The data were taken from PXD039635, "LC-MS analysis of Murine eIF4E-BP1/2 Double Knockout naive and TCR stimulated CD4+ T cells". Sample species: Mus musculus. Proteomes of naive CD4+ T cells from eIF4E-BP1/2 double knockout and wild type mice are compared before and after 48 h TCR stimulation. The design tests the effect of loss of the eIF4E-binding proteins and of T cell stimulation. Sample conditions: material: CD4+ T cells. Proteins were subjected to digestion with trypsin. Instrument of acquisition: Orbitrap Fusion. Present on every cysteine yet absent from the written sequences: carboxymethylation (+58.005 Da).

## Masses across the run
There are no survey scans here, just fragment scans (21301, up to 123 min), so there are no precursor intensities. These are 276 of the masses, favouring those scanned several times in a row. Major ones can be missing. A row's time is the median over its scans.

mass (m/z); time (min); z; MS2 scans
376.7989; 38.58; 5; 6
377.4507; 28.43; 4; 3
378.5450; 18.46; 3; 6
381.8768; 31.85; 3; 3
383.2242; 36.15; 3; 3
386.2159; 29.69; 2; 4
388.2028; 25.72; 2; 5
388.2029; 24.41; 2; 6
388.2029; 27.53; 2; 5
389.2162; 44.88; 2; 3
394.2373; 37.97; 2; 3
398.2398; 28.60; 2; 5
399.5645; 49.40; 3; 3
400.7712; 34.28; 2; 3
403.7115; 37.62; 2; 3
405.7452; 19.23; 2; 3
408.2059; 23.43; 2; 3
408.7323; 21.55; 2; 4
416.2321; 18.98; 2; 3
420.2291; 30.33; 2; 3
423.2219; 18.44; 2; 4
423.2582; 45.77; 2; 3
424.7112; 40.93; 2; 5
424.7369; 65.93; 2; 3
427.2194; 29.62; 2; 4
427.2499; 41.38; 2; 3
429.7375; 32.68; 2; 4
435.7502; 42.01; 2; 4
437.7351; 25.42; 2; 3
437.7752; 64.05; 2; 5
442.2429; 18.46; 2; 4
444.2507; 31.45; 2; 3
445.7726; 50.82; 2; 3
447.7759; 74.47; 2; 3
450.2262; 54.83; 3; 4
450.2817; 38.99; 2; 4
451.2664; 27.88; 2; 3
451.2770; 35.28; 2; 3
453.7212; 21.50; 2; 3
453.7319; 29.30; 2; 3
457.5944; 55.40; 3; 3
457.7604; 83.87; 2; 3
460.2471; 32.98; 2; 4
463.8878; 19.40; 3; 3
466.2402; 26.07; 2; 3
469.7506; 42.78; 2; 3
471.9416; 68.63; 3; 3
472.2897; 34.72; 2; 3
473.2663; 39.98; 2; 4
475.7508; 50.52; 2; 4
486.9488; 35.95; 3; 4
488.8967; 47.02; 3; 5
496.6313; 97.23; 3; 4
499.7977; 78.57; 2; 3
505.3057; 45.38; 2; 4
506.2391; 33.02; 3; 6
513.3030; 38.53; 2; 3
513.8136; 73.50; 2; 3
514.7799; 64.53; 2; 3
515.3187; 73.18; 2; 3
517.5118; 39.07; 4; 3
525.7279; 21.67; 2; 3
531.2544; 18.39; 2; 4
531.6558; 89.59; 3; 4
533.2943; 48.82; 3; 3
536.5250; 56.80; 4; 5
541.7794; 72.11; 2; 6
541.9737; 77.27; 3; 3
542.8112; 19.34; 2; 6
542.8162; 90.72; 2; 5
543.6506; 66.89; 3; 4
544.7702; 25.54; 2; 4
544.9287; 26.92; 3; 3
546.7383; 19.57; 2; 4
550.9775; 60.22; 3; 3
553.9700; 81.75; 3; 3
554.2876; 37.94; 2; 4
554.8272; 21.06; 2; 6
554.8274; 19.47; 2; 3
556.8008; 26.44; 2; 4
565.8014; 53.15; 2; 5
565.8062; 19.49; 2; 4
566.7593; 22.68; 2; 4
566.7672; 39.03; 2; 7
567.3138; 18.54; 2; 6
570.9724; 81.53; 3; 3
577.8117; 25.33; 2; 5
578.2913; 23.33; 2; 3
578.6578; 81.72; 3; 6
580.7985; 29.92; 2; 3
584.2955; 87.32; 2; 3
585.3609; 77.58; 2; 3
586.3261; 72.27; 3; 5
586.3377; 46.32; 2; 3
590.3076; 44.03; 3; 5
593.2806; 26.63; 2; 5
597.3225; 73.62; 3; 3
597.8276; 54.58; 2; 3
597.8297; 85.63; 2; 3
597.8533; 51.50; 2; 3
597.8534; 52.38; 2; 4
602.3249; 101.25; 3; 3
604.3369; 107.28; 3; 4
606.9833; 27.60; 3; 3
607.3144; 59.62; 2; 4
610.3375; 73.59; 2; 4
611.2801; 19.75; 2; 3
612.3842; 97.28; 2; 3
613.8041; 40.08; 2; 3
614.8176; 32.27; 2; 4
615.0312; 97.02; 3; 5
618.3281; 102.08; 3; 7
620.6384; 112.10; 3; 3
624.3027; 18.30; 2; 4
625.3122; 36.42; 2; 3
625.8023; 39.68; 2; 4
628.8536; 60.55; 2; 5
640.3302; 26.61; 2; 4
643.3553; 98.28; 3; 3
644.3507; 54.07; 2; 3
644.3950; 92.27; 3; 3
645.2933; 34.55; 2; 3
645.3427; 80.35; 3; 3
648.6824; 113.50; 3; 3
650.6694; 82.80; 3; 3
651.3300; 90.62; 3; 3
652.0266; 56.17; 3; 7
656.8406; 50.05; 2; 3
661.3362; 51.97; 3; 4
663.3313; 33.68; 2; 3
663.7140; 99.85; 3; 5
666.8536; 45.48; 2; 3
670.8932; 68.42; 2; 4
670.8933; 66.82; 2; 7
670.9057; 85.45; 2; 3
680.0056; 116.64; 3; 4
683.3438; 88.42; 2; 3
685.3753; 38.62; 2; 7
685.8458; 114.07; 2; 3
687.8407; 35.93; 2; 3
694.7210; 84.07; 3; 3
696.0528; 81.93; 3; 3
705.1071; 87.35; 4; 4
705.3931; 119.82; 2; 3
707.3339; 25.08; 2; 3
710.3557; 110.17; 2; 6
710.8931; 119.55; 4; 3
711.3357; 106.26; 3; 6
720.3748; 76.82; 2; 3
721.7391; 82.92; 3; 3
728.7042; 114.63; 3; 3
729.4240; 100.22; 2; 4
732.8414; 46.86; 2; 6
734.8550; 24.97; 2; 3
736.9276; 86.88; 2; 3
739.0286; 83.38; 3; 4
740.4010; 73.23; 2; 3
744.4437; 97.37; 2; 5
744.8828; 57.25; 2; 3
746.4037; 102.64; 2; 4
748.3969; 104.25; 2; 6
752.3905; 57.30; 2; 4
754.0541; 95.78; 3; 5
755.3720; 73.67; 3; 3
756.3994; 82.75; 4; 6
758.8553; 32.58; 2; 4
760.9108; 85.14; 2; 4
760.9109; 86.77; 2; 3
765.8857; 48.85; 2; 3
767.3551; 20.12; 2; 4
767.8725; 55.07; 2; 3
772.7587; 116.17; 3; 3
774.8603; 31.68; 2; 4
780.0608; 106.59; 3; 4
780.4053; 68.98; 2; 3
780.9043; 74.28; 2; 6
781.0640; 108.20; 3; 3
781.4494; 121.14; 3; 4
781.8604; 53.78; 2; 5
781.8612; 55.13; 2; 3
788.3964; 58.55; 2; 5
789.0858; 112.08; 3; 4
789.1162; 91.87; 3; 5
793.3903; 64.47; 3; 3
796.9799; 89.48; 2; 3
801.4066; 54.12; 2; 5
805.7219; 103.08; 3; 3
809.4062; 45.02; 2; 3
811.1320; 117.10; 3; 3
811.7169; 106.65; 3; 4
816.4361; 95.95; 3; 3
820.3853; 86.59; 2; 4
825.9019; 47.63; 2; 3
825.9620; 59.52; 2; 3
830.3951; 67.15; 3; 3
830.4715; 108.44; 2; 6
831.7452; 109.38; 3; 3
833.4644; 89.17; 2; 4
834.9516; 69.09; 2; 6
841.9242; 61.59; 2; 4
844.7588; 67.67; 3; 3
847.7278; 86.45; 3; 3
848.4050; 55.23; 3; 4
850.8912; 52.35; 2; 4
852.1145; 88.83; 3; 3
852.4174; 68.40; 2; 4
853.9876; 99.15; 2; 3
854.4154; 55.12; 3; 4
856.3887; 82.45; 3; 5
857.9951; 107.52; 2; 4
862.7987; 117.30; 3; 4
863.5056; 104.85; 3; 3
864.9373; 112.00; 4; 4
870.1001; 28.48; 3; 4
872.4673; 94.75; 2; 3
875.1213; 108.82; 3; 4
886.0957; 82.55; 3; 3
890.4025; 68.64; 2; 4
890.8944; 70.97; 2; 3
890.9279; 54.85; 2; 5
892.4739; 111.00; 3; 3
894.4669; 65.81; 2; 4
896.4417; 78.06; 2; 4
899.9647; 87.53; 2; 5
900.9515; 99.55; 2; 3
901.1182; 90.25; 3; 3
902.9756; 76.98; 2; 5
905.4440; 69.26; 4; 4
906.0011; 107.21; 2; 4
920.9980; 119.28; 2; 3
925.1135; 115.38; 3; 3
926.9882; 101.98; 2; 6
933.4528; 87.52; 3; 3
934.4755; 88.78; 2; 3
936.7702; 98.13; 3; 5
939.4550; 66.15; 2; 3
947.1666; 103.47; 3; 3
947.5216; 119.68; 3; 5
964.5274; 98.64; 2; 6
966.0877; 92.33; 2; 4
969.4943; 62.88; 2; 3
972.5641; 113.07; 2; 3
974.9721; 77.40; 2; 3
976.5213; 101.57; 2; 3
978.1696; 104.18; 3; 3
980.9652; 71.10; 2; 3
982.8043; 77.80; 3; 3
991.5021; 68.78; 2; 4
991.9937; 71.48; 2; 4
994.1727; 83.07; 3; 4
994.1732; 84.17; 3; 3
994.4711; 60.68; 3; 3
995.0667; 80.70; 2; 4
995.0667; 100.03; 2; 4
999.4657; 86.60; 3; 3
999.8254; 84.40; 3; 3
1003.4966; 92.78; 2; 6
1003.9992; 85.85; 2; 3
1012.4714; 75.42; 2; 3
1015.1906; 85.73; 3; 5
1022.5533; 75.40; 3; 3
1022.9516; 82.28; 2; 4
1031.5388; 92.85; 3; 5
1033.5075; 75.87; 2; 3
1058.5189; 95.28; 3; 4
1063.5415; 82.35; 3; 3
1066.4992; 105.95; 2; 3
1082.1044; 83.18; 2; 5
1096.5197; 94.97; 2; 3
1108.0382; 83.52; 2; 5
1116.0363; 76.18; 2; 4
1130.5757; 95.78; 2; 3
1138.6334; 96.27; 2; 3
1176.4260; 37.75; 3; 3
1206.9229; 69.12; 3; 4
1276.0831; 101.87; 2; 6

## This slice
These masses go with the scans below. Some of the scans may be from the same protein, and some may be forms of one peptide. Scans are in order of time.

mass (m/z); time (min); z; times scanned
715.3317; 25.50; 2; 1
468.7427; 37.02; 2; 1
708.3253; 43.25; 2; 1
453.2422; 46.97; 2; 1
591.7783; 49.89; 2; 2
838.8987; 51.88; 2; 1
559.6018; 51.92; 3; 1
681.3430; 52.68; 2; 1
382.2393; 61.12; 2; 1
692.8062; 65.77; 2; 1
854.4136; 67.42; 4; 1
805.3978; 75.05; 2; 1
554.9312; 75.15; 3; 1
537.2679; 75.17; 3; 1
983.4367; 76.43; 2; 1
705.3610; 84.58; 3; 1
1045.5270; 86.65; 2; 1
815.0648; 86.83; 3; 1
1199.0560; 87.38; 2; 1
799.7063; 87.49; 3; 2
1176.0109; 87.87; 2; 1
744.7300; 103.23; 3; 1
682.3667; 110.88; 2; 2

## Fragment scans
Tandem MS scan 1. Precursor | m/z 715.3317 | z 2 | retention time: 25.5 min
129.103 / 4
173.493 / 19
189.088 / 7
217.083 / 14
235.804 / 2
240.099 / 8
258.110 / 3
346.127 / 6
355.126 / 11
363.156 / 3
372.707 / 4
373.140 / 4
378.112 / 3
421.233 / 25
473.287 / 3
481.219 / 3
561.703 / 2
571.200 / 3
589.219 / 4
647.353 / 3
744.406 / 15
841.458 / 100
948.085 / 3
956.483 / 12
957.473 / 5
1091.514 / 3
Best candidate: SEEQDPPSSGGLAR
Reliability: very high
Marked peaks:
189.09: a2
217.08: b2
240.10: int(EQ-18)
258.11: int(EQ)
346.13: b3
355.13: int(EQD-18)
372.71: y8^2+
373.14: int(EQD)
421.23: y9^2+
473.29: y5
571.20: b5-18
589.22: b5
647.35: y7
744.41: y8
841.46: y9
956.48: y10

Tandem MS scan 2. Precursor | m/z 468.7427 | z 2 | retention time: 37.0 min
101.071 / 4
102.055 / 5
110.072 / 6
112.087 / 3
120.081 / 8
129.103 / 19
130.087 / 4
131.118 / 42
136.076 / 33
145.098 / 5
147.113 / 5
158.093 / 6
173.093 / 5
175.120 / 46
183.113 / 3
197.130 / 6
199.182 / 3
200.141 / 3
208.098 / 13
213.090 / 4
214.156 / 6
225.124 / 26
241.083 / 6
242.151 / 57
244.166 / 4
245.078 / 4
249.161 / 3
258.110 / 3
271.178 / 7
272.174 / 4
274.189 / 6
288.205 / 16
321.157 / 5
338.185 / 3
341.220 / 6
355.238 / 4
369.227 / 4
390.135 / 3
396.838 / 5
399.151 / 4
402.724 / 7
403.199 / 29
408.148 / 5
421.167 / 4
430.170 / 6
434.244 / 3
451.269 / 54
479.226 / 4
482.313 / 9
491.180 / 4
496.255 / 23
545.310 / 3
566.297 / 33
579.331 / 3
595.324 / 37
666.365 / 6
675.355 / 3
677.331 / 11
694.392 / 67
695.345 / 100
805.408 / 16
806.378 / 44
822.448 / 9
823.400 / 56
Best candidate: IQEDYLR
Reliability: very high
Marked peaks:
101.07: Q immonium
102.06: E immonium
112.09: R-17 immonium
136.08: Y immonium
158.09: y1-17
175.12: y1
214.16: a2
225.12: b2-17
242.15: b2
245.08: int(ED)
258.11: int(QE)
271.18: y2-17
288.21: y2
403.20: y6-18^2+
434.24: y3-17
451.27: y3
566.30: y4
677.33: y5-18
695.35: y5
806.38: y6-17
823.40: y6

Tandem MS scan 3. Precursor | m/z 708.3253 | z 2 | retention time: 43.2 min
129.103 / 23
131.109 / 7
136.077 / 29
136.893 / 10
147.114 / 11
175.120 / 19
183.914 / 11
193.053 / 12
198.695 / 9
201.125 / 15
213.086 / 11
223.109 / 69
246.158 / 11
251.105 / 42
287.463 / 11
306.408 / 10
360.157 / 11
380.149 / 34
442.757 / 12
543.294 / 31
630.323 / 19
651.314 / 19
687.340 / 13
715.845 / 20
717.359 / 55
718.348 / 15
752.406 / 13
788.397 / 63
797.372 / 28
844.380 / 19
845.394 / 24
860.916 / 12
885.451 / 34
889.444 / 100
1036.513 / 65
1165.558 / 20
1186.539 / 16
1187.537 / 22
Best candidate: SYEFTASSPAEAR
Reliability: very high
Marked peaks:
136.08: Y immonium
175.12: y1
223.11: a2
246.16: y2
251.11: b2
380.15: b3
543.29: y5
630.32: y6
717.36: y7
788.40: y8
889.44: y9
1036.51: y10
1165.56: y11

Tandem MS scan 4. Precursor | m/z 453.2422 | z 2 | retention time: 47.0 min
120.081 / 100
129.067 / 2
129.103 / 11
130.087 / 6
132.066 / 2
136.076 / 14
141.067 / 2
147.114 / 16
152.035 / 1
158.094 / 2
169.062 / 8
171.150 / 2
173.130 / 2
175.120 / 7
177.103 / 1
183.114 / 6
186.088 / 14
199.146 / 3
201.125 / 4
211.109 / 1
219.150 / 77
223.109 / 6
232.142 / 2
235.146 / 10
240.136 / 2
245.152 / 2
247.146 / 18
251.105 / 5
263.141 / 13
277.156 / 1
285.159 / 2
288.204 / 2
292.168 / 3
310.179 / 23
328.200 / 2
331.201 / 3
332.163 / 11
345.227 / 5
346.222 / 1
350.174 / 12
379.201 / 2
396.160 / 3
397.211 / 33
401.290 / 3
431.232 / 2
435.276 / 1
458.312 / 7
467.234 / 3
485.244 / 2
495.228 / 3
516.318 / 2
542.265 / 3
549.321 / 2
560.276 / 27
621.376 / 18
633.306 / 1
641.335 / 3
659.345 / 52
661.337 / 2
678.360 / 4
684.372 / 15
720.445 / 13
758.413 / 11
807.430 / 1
Best candidate: FVVYSYK
Reliability: very high
Marked peaks:
120.08: F immonium
129.10: y1-18
130.09: y1-17
136.08: Y immonium
147.11: y1
171.15: int(VV-28)
199.15: int(VV)
219.15: a2
223.11: int(YS-28)
235.15: int(VY-28)
247.15: b2
251.11: int(YS)
263.14: int(VY)
292.17: y2-18
310.18: y2
332.16: int(VYS-18)
350.17: int(VYS)
379.20: y3-18
397.21: y3
542.27: y4-18
560.28: y4
641.34: y5-18
659.35: y5
758.41: y6
Probably co-isolated: GQVYILGR (2+, m/z 453.26): y1 175.12, b2 186.09, y2 232.14, b3 285.16, y3 345.23, y4 458.31, y5 621.38, y6 720.45

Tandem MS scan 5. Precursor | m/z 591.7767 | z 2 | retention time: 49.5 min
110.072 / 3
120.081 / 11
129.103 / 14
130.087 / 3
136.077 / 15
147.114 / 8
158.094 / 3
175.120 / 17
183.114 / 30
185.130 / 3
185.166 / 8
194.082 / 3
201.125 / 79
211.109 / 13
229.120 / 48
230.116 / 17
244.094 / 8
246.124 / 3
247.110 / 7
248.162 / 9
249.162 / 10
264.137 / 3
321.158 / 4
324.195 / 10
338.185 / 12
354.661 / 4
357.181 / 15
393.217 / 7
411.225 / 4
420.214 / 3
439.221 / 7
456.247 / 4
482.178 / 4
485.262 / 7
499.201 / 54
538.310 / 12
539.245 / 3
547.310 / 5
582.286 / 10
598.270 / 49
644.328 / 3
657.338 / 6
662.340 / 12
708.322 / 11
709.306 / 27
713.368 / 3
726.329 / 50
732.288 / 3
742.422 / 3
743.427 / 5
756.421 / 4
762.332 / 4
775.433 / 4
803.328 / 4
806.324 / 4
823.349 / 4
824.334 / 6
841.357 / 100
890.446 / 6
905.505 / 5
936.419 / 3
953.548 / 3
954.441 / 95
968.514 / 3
Best candidate: EVLDQVCYR
Reliability: very high
Marked peaks:
136.08: Y immonium
158.09: y1-17
175.12: y1
201.13: a2
211.11: b2-18
229.12: b2
244.09: int(DQ)
321.16: y2-17
324.20: b3-18
338.19: y2
357.18: int(LDQ)
439.22: b4-18
456.25: int(VLDQ)
482.18: y3-17
499.20: y3
598.27: y4
709.31: y5-17
726.33: y5
823.35: y6-18
824.33: y6-17
841.36: y6
954.44: y7

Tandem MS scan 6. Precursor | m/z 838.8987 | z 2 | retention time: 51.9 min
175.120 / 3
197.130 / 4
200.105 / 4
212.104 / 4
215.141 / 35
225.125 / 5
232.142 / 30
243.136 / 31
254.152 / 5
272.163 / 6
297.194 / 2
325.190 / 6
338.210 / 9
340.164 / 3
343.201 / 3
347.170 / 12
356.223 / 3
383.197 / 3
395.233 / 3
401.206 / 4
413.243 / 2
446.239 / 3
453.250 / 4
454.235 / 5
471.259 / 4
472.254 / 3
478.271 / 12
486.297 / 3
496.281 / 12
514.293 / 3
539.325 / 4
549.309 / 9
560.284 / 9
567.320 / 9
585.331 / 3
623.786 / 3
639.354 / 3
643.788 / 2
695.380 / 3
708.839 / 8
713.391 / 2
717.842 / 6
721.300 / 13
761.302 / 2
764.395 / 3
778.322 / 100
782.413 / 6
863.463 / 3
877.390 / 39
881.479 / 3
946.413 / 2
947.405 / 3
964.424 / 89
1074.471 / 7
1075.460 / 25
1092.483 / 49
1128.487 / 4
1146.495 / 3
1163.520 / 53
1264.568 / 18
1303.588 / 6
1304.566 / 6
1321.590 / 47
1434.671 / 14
Best candidate: EILGTAQSVGCNVDGR
Reliability: very high
Marked peaks:
175.12: y1
200.11: int(AQ)
215.14: a2
225.13: b2-18
232.14: y2
243.14: b2
254.15: int(LGT-18)
272.16: int(LGT)
338.21: b3-18
343.20: int(LGTA)
347.17: y3
356.22: b3
395.23: b4-18
413.24: b4
446.24: y4
486.30: a5
496.28: b5-18
514.29: b5
560.28: y5
567.32: b6-18
585.33: b6
623.79: y12-18^2+
695.38: b7-18
708.84: y14-18^2+
713.39: b7
717.84: y14^2+
721.30: y6
761.30: y7-17
778.32: y7
782.41: b8-18
877.39: y8
881.48: b9-18
946.41: y9-18
947.41: y9-17
964.42: y9
1074.47: y10-18
1075.46: y10-17
1092.48: y10
1146.50: y11-17
1163.52: y11
1264.57: y12
1303.59: y13-18
1304.57: y13-17
1321.59: y13
1434.67: y14

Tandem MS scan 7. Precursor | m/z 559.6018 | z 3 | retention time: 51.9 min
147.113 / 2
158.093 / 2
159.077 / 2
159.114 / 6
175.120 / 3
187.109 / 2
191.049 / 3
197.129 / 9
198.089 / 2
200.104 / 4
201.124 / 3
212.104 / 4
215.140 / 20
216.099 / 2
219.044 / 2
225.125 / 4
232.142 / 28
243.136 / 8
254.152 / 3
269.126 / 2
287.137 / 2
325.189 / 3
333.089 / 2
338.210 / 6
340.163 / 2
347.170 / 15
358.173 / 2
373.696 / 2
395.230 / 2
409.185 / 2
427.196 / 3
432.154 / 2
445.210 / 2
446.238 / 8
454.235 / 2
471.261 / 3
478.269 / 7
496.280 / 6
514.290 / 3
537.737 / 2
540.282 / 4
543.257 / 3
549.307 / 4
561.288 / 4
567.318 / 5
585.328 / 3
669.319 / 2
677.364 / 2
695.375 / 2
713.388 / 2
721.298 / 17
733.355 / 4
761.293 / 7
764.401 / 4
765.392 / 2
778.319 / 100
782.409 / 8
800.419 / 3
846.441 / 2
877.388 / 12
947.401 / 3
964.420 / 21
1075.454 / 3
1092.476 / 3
Same neutral mass as scan 6, at another charge and at about the same time. The peaks in common include scan 6's y2, y3, y4, y6, y7, y8, y9 and y10.
Best candidate: EILGTAQSVGCNVDGR
Reliability: very high
Marked peaks:
158.09: y1-17
159.08: int(GT)
159.11: int(SV-28)
175.12: y1
187.11: int(SV)
191.05: int(GC-28)
198.09: int(QS-18)
200.10: int(AQ)
215.14: a2
216.10: int(QS)
219.04: int(GC)
225.13: b2-18
232.14: y2
243.14: b2
269.13: int(AQS-18)
287.14: int(AQS)
333.09: int(GCN)
338.21: b3-18
347.17: y3
358.17: int(GTAQ)
395.23: b4-18
432.15: int(VGCN)
446.24: y4
496.28: b5-18
514.29: b5
537.74: y10-18^2+
543.26: y5-17
567.32: b6-18
585.33: b6
695.38: b7-18
713.39: b7
721.30: y6
761.29: y7-17
778.32: y7
782.41: b8-18
800.42: b8
877.39: y8
947.40: y9-17
964.42: y9
1075.45: y10-17
1092.48: y10

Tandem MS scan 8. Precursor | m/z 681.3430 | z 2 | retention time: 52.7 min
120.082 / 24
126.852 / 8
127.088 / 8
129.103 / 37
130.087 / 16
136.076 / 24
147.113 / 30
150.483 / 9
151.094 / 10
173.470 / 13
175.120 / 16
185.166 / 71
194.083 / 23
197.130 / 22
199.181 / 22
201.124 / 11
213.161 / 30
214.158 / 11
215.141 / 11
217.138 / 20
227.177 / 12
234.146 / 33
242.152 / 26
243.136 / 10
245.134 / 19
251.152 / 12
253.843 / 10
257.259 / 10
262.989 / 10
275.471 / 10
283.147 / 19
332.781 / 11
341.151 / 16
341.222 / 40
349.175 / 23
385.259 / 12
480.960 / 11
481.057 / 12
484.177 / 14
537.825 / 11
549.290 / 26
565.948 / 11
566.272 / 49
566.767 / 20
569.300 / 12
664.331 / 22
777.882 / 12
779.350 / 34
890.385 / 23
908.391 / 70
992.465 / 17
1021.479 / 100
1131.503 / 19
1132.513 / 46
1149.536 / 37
Best candidate: VLQLEDDSLDSK
Reliability: very high
Marked peaks:
129.10: y1-18
130.09: y1-17
147.11: y1
185.17: a2
201.12: int(SL)
213.16: b2
214.16: int(LQ-28)
215.14: int(LE-28)
234.15: y2
242.15: int(LQ)
243.14: int(LE)
341.22: b3
349.18: y3
549.29: y5
566.27: y10-18^2+
566.77: y10-17^2+
664.33: y6
779.35: y7
890.39: y8-18
908.39: y8
1021.48: y9
1132.51: y10-17
1149.54: y10

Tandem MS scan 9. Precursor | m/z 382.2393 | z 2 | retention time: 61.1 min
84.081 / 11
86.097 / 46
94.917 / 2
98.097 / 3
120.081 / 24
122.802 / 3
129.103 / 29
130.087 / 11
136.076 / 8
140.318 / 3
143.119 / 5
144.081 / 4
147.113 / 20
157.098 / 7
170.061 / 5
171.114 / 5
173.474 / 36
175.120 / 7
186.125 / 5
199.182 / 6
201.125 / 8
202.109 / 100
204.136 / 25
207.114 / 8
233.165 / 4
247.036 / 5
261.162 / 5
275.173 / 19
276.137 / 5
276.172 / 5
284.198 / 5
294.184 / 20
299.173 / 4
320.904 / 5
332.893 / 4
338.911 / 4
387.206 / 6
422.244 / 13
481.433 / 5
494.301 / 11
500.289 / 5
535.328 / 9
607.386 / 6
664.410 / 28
Best candidate: VGLLSFK
Reliability: very high
Marked peaks:
84.08: K-17 immonium
86.10: L/I immonium
120.08: F immonium
129.10: a2
130.09: y1-17
147.11: y1
157.10: b2
276.17: y2-18
284.20: int(GLL)
294.18: y2
494.30: y4
607.39: y5
664.41: y6

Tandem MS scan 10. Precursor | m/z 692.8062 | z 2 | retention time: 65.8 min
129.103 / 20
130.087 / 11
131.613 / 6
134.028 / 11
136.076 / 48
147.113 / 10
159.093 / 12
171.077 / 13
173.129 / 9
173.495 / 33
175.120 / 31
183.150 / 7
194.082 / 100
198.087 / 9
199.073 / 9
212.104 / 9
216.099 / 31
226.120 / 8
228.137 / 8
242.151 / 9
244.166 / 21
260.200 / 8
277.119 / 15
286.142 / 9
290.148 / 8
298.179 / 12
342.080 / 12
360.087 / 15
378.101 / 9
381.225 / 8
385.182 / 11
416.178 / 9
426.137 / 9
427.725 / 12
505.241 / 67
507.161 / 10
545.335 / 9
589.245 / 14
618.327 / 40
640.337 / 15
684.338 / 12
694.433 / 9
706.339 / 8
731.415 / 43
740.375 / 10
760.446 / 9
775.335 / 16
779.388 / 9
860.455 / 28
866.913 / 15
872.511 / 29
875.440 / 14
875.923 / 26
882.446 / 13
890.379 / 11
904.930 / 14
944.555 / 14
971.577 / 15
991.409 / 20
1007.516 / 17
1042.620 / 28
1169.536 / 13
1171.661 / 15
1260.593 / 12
Best candidate: ESCFELISQDR
Reliability: very high
Marked peaks:
175.12: y1
199.07: b2-18
290.15: y2
360.09: b3-18
378.10: b3
505.24: y4
507.16: b4-18
618.33: y5
731.42: y6
860.46: y7
1007.52: y8

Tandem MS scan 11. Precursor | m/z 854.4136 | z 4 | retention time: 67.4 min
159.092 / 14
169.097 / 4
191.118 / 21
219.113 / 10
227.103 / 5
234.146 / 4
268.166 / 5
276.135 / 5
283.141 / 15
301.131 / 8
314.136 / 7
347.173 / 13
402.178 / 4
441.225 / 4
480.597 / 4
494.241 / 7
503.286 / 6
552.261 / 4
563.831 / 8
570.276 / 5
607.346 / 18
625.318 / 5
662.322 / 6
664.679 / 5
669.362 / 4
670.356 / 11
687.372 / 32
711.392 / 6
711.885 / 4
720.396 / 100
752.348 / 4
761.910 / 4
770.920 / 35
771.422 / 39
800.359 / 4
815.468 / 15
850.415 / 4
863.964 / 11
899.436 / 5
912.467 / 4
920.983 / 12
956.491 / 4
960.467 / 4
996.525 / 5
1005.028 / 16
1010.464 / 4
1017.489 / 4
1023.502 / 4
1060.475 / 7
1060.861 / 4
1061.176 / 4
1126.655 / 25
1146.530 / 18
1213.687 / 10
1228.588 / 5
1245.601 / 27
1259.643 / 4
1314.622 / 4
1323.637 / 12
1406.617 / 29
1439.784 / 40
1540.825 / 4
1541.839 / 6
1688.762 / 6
Best candidate: AFQFVETHGEVCPANWTPESPTIKPSPTASK
Reliability: very high
Marked peaks:
159.09: W immonium
169.10: int(PA)
191.12: a2
219.11: b2
227.10: int(PE)
234.15: y2
276.14: int(FQ)
283.14: int(PAN)
301.13: int(NW)
314.14: int(PES)
347.17: b3
402.18: int(NWT)
480.60: y14^3+
494.24: b4
503.29: y5
563.83: y11^2+
607.35: y12^2+
669.36: y7-18
670.36: y19^3+
687.37: y7
711.39: y14-18^2+
711.89: y14-17^2+
720.40: y14^2+
752.35: b13^2+
761.91: y15-18^2+
770.92: y15^2+
771.42: y15^2+ iso1
815.47: y8
863.96: y16^2+
912.47: y17-17^2+
920.98: y17^2+
956.49: y18^2+
960.47: b8
996.53: y19-17^2+
1005.03: y19^2+
1017.49: b9
1023.50: y28^3+
1061.18: b29^3+
1126.66: y11
1146.53: b10
1213.69: y12
1228.59: b11-17
1245.60: b11
1406.62: b12
1439.78: y14
1540.83: y15
1541.84: y15 iso1
1688.76: b15

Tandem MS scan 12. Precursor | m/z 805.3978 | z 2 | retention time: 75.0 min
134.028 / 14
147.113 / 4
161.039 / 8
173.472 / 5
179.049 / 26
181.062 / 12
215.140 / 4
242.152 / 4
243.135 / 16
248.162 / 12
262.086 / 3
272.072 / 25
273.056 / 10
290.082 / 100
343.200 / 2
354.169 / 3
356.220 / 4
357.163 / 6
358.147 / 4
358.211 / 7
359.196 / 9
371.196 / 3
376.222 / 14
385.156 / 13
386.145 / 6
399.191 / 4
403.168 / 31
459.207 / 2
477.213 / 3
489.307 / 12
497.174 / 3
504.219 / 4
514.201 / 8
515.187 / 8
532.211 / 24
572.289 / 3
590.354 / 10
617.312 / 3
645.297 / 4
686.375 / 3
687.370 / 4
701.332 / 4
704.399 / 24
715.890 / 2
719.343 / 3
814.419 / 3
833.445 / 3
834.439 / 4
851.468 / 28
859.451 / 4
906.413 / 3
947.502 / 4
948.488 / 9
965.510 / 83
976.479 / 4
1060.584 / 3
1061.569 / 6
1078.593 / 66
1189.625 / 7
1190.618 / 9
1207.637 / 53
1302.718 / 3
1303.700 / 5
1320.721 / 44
Best candidate: CQLEINFNTLQTK
Reliability: very high
Marked peaks:
134.03: a1
147.11: y1
215.14: int(TL)
242.15: int(QL)
243.14: int(LE)
248.16: y2
262.09: a2
272.07: b2-18
273.06: b2-17
290.08: b2
343.20: int(TLQ)
356.22: int(LEI)
358.21: y3-18
359.20: y3-17
371.20: int(QLE)
376.22: y3
385.16: b3-18
386.15: b3-17
403.17: b3
477.21: int(NFNT)
489.31: y4
504.22: a4
514.20: b4-18
515.19: b4-17
532.21: b4
590.35: y5
645.30: b5
687.37: y6-17
704.40: y6
715.89: y12-18^2+
834.44: y7-17
851.47: y7
906.41: b7
947.50: y8-18
948.49: y8-17
965.51: y8
1060.58: y9-18
1061.57: y9-17
1078.59: y9
1189.63: y10-18
1190.62: y10-17
1207.64: y10
1302.72: y11-18
1303.70: y11-17
1320.72: y11

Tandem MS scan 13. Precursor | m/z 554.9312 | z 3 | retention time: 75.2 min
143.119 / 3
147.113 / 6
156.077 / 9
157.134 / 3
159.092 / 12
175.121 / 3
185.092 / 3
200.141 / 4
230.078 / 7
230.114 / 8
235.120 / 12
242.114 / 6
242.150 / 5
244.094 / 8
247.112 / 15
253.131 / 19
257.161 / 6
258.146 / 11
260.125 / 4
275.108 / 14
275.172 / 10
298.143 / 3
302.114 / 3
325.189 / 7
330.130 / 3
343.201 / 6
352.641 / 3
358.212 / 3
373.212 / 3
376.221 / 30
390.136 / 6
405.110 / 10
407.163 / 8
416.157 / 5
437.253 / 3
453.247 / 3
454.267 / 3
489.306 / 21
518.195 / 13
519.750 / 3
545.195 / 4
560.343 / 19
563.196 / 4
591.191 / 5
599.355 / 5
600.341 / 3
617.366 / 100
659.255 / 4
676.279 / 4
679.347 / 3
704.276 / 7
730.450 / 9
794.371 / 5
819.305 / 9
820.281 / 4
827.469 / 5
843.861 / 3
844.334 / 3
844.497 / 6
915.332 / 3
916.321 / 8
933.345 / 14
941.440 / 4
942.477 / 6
Best candidate: ICDQWDNLGALTQK
Reliability: very high
Marked peaks:
147.11: y1
159.09: W immonium
230.08: int(DN)
230.11: int(TQ)
242.15: int(LGA)
244.09: int(DQ)
247.11: a2
257.16: y2-18
258.15: y2-17
275.11: b2
275.17: y2
302.11: int(WD)
325.19: int(LTQ-18)
343.20: int(LTQ)
358.21: y3-18
376.22: y3
390.14: b3
405.11: int(CDQ)
416.16: int(WDN)
489.31: y4
518.20: b4
560.34: y5
591.19: int(CDQW)
599.36: y6-18
600.34: y6-17
617.37: y6
676.28: a5
704.28: b5
730.45: y7
819.31: b6
827.47: y8-17
844.50: y8
915.33: b7-18
916.32: b7-17
933.35: b7

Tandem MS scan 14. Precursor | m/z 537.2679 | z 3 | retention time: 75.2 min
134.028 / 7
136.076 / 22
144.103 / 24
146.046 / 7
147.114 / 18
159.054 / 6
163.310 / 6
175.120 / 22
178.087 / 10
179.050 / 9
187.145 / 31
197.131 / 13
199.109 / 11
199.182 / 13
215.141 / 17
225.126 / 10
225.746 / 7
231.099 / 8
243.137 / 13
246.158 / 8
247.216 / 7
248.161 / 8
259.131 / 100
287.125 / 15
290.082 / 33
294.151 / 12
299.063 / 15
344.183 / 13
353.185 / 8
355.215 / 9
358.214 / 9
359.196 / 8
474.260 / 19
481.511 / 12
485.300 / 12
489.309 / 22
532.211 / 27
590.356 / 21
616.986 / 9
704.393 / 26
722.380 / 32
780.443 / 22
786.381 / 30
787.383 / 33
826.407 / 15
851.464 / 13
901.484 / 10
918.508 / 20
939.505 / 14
The same neutral mass as scan 12, at another charge and at about the same time. Recurring here: scan 12's b2, b4, y1, y2, y4, y5, y6 and y7.
Best candidate: CQLEINFNTLQTK
Reliability: very high
Marked peaks:
134.03: a1
147.11: y1
248.16: y2
290.08: b2
344.18: y6-17^2+
358.21: y3-18
359.20: y3-17
474.26: y8-18^2+
489.31: y4
532.21: b4
590.36: y5
704.39: y6
851.46: y7

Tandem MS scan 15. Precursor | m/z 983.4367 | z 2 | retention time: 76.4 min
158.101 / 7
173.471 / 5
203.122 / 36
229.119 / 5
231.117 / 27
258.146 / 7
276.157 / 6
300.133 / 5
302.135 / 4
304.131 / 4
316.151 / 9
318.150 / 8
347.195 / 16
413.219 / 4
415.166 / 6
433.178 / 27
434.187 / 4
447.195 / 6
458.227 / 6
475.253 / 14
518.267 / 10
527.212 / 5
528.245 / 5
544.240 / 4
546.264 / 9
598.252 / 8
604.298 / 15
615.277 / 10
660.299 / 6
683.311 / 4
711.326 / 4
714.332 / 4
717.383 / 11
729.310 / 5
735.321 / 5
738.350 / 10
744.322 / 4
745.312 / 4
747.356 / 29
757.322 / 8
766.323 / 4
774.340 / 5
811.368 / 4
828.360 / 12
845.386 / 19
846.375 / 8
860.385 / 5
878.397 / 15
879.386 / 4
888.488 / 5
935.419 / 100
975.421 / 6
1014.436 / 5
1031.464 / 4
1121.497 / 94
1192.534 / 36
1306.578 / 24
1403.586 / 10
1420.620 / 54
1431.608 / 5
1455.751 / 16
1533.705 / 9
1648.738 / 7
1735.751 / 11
Best candidate: MVSDINNAWGCLEQAEK
Reliability: very high
Marked peaks:
203.12: a2
229.12: int(DI)
231.12: b2
258.15: y2-18
276.16: y2
300.13: int(NNA)
302.14: int(VSD)
316.15: int(SDI)
318.15: b3
347.20: y3
413.22: int(INNA)
415.17: b4-18
433.18: b4
458.23: y4-17
475.25: y4
518.27: a5
528.25: b5-18
546.26: b5
604.30: y5
660.30: b6
717.38: y6
757.32: b7-17
774.34: b7
828.36: b8-17
845.39: b8
860.39: y7-18
878.40: y7
935.42: y8
1014.44: b9-17
1031.46: b9
1121.50: y9
1192.53: y10
1306.58: y11
1403.59: y12-17
1420.62: y12
1533.71: y13
1648.74: y14
1735.75: y15

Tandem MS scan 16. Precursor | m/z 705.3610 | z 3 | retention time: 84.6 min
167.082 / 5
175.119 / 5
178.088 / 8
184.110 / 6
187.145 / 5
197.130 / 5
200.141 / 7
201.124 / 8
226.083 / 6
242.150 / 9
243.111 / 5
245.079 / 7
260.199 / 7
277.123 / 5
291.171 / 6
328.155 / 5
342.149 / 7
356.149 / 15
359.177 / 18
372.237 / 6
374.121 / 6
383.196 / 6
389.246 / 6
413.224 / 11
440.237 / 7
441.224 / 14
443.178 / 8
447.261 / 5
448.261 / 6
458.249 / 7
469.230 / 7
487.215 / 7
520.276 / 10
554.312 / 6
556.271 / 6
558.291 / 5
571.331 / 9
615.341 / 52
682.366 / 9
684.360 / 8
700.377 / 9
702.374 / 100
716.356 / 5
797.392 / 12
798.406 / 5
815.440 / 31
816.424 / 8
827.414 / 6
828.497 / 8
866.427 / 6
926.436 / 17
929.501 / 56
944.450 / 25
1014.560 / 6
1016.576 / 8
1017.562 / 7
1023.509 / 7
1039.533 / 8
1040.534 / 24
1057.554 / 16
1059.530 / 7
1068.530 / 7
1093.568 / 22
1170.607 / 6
Best candidate: QMVVLEDELQNISPEELK
Reliability: very high
Marked peaks:
201.12: int(IS)
242.15: int(LQ)
243.11: int(QN)
245.08: int(ED)
260.20: y2
342.15: b3-17
356.15: int(PEE)
359.18: b3
374.12: int(EDE)
389.25: y3
440.24: b4-18
441.22: b4-17
443.18: int(SPEE)
458.25: b4
469.23: int(PEEL)
520.28: y9-18^2+
554.31: b5-17
571.33: b5
615.34: y5
682.37: b6-18
684.36: y6-18
700.38: b6
702.37: y6
797.39: b7-18
926.44: b8-18
929.50: y8
944.45: b8
1039.53: b9-18
1040.53: y9-17
1057.55: y9

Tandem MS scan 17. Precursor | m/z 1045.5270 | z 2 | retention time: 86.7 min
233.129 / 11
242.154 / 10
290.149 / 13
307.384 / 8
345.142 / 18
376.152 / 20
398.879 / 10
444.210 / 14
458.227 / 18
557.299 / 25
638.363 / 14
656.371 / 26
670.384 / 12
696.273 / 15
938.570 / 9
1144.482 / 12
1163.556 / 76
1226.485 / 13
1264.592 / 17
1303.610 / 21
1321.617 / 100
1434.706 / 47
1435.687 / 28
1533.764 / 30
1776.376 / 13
Best candidate: VSEQIVIGTPGTVLDWCSK
Reliability: high
Marked peaks:
242.15: int(QI)
345.14: int(SEQ)
444.21: b4
458.23: int(SEQI)
557.30: b5
638.36: b6-18
656.37: b6
696.27: y5
1163.56: y10
1264.59: y11
1303.61: y12-18
1321.62: y12
1434.71: y13
1533.76: y14

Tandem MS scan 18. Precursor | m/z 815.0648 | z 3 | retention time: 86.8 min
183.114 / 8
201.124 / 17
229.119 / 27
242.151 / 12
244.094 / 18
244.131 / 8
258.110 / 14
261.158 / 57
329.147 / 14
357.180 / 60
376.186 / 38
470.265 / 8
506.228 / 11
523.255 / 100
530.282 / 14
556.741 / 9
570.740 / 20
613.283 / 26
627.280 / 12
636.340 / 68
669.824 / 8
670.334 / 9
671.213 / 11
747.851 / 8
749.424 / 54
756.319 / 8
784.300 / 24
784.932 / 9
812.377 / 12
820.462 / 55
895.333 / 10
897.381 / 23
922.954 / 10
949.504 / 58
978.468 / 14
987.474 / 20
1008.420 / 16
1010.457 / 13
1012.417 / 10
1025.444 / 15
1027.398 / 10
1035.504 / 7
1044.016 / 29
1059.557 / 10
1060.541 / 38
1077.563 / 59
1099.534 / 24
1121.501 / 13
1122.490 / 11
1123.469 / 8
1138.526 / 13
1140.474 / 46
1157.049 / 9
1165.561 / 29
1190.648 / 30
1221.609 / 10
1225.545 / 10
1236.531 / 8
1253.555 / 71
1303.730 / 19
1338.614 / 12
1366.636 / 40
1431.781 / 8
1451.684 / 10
Best candidate: IDQLECDHQLIQEALIFDNK
Reliability: very high
Marked peaks:
201.12: a2
229.12: b2
242.15: int(QL)
244.09: int(DQ)
244.13: y2-17
258.11: int(QE)
261.16: y2
329.15: int(QEA)
357.18: b3
376.19: y3
470.27: b4
506.23: y4-17
523.26: y4
530.28: y9-18^2+
570.74: b9^2+
627.28: b10^2+
636.34: y5
747.85: b12^2+
749.42: y6
784.93: y13^2+
812.38: b13^2+
820.46: y7
922.95: y15^2+
949.50: y8
978.47: y16-18^2+
987.47: y16^2+
1012.42: b8
1035.50: y17-17^2+
1044.02: y17^2+
1059.56: y9-18
1060.54: y9-17
1077.56: y9
1099.53: y18-17^2+
1140.47: b9
1157.05: y19-17^2+
1165.56: y19^2+
1190.65: y10
1236.53: b10-17
1253.56: b10
1303.73: y11
1366.64: b11
1431.78: y12

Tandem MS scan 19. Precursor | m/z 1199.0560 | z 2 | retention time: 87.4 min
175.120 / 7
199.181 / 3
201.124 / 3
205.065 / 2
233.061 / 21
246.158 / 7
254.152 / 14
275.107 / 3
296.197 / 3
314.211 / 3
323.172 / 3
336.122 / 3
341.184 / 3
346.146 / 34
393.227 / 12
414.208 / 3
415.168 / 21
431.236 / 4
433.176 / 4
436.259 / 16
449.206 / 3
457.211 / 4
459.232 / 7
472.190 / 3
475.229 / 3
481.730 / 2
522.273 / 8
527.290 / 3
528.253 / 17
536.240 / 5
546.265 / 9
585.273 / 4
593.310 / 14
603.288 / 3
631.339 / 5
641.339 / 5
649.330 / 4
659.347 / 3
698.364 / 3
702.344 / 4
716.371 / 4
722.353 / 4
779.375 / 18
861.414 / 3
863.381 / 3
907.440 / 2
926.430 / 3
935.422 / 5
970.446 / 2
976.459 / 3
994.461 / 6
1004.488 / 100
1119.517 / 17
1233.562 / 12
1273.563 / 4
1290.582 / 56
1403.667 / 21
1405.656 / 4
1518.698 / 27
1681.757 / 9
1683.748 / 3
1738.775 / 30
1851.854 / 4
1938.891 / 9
Best candidate: ACLISLGYDIGNDPQGEAEFAR
Reliability: very high
Marked peaks:
175.12: y1
201.12: int(IS)
205.07: a2
233.06: b2
246.16: y2
275.11: int(CL)
296.20: int(LIS-18)
314.21: int(LIS)
336.12: int(GYD)
346.15: b3
393.23: y3
431.24: a4
449.21: int(LGYD)
459.23: b4
475.23: int(CLIS)
522.27: y4
528.25: b5-18
546.27: b5
593.31: y5
641.34: b6-18
659.35: b6
698.36: b7-18
702.34: y13^2+
716.37: b7
722.35: y6
779.38: y7
861.41: b8-18
907.44: y8
926.43: y17^2+
976.46: b9-18
994.46: b9
1004.49: y9
1119.52: y10
1233.56: y11
1273.56: y12-17
1290.58: y12
1403.67: y13
1518.70: y14
1681.76: y15
1738.78: y16
1851.85: y17
1938.89: y18

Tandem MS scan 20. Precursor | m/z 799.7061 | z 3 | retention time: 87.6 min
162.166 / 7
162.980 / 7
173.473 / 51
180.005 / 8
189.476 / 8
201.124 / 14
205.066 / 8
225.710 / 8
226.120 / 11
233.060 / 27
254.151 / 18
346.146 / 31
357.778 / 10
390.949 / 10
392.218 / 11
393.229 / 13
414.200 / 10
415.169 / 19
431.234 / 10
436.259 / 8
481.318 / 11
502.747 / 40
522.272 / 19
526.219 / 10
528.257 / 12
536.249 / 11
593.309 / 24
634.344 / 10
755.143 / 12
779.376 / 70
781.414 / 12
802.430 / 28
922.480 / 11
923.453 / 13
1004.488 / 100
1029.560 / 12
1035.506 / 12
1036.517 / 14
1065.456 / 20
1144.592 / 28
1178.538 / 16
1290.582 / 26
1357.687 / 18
Same neutral mass as scan 19, in a different charge state and at about the same time. Shared peaks include scan 19's b2, b3, y3, y4, y5, y7, y9 and y12.
Best candidate: ACLISLGYDIGNDPQGEAEFAR
Reliability: high
Marked peaks:
201.12: int(IS)
205.07: a2
226.12: int(PQ)
233.06: b2
346.15: b3
393.23: y3
502.75: y9^2+
522.27: y4
528.26: b5-18
593.31: y5
779.38: y7
1004.49: y9
1290.58: y12

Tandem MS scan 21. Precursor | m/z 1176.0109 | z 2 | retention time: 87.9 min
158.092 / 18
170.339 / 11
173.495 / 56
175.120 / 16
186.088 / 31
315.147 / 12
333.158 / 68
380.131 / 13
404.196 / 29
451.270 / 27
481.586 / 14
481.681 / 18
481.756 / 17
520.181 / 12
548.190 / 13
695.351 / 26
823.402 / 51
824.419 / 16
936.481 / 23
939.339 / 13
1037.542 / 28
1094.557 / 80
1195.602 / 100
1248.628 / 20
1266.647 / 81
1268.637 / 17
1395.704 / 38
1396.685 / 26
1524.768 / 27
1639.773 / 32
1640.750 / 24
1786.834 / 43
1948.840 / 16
Compared with scan 2, the neutral mass is about 1414.54 Da heavier. Recurring here: scan 2's y1, y3, y5 and y6.
Best candidate: NAFACFDEEATGTIQEDYLR
Reliability: very high
Marked peaks:
158.09: a2
175.12: y1
186.09: b2
315.15: b3-18
333.16: b3
380.13: int(FAC)
404.20: b4
451.27: y3
548.19: b5-17
695.35: y5
823.40: y6
936.48: y7
939.34: b8-17
1037.54: y8
1094.56: y9
1195.60: y10
1248.63: y11-18
1266.65: y11
1395.70: y12
1639.77: y14
1786.83: y15

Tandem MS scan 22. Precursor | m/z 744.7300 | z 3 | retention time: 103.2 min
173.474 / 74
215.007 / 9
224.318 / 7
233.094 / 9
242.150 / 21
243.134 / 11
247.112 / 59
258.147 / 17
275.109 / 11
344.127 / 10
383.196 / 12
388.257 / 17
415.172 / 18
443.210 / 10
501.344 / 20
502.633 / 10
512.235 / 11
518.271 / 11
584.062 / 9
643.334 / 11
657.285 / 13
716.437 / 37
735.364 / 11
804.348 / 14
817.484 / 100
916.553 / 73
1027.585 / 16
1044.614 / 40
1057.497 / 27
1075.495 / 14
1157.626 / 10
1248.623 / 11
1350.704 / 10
Best candidate: CLSALEELGTLQVTSQILQK
Reliability: high
Marked peaks:
242.15: int(LQ)
243.13: int(LE)
247.11: a2
258.15: y2-17
275.11: b2
344.13: b3-18
388.26: y3
415.17: b4-18
501.34: y4
716.44: y6
804.35: b7
817.48: y7
916.55: y8
1027.59: y9-17
1044.61: y9
1057.50: b10-18
1075.50: b10

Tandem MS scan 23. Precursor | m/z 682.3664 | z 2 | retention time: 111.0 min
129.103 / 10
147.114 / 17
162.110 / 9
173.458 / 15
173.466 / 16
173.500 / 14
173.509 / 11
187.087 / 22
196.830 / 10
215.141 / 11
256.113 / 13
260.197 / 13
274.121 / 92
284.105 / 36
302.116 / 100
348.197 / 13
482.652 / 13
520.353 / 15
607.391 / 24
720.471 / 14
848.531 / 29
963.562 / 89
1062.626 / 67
Best candidate: DWVDQISFLLK
Reliability: very high
Marked peaks:
129.10: y1-18
147.11: y1
260.20: y2
274.12: a2
284.11: b2-18
302.12: b2
348.20: int(ISF)
520.35: y4
607.39: y5
720.47: y6
848.53: y7
963.56: y8
1062.63: y9

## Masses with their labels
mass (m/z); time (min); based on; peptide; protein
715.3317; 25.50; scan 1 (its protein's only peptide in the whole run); SEEQDPPSSGGLAR; Sit1 (rests on one peptide)
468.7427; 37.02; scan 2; IQEDYLR; Myl12b (or a close relative)
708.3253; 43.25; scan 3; SYEFTASSPAEAR; Skap1
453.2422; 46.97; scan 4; FVVYSYK; Gmfg
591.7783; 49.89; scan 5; EVLDQVCYR; Sf3a1
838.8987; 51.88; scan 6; EILGTAQSVGCNVDGR; Rpl12
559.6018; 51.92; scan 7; EILGTAQSVGCNVDGR; Rpl12
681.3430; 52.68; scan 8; VLQLEDDSLDSK; Wdr44
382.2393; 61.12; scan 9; VGLLSFK; Wdr44
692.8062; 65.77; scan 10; ESCFELISQDR; Skap1
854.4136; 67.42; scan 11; AFQFVETHGEVCPANWTPESPTIKPSPTASK; Prdx3
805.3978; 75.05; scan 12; CQLEINFNTLQTK; Actn1 (or a close relative)
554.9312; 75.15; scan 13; ICDQWDNLGALTQK; Actn1
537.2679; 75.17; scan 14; CQLEINFNTLQTK; Actn1 (or a close relative)
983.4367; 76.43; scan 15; MVSDINNAWGCLEQAEK; Actn1
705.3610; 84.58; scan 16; QMVVLEDELQNISPEELK; Gmfg
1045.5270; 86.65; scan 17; VSEQIVIGTPGTVLDWCSK; Ddx19a
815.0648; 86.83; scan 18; IDQLECDHQLIQEALIFDNK; Actn1
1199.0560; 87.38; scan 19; ACLISLGYDIGNDPQGEAEFAR; Actn1
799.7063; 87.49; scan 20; ACLISLGYDIGNDPQGEAEFAR; Actn1
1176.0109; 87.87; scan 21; NAFACFDEEATGTIQEDYLR; Myl12b
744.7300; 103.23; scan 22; CLSALEELGTLQVTSQILQK; Hdgfl2
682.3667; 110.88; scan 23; DWVDQISFLLK; Skap1

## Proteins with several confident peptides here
- Scans 2 and 21: 2 peptides of Myosin regulatory light chain 12B (Myl12b, Q3THE2). These scans cover residues 105-124 of its 172 residues. 1 of the peptides could also come from a close relative.
- Scans 3, 10 and 23: 3 peptides of Src kinase-associated phosphoprotein 1 (Skap1, Q3UUV5). These scans cover residues 175-185 and 187-210 of its 355 residues.
- Scans 4 and 16: 2 peptides of Glia maturation factor gamma (Gmfg, Q9ERL7). These scans cover residues 41-58 and 68-74 of its 142 residues.
- Scans 8 and 9: 2 peptides of WD repeat-containing protein 44 (Wdr44, Q6NVE8). These scans cover residues 31-37 and 74-85 of its 915 residues.
- Scans 12, 13, 14, 15, 18, 19 and 20: 5 peptides of Alpha-actinin-1 (Actn1, Q7TPR4). These scans cover residues 332-344, 360-376, 479-492, 685-704 and 773-794 of its 892 residues. 1 of the peptides could also come from a close relative.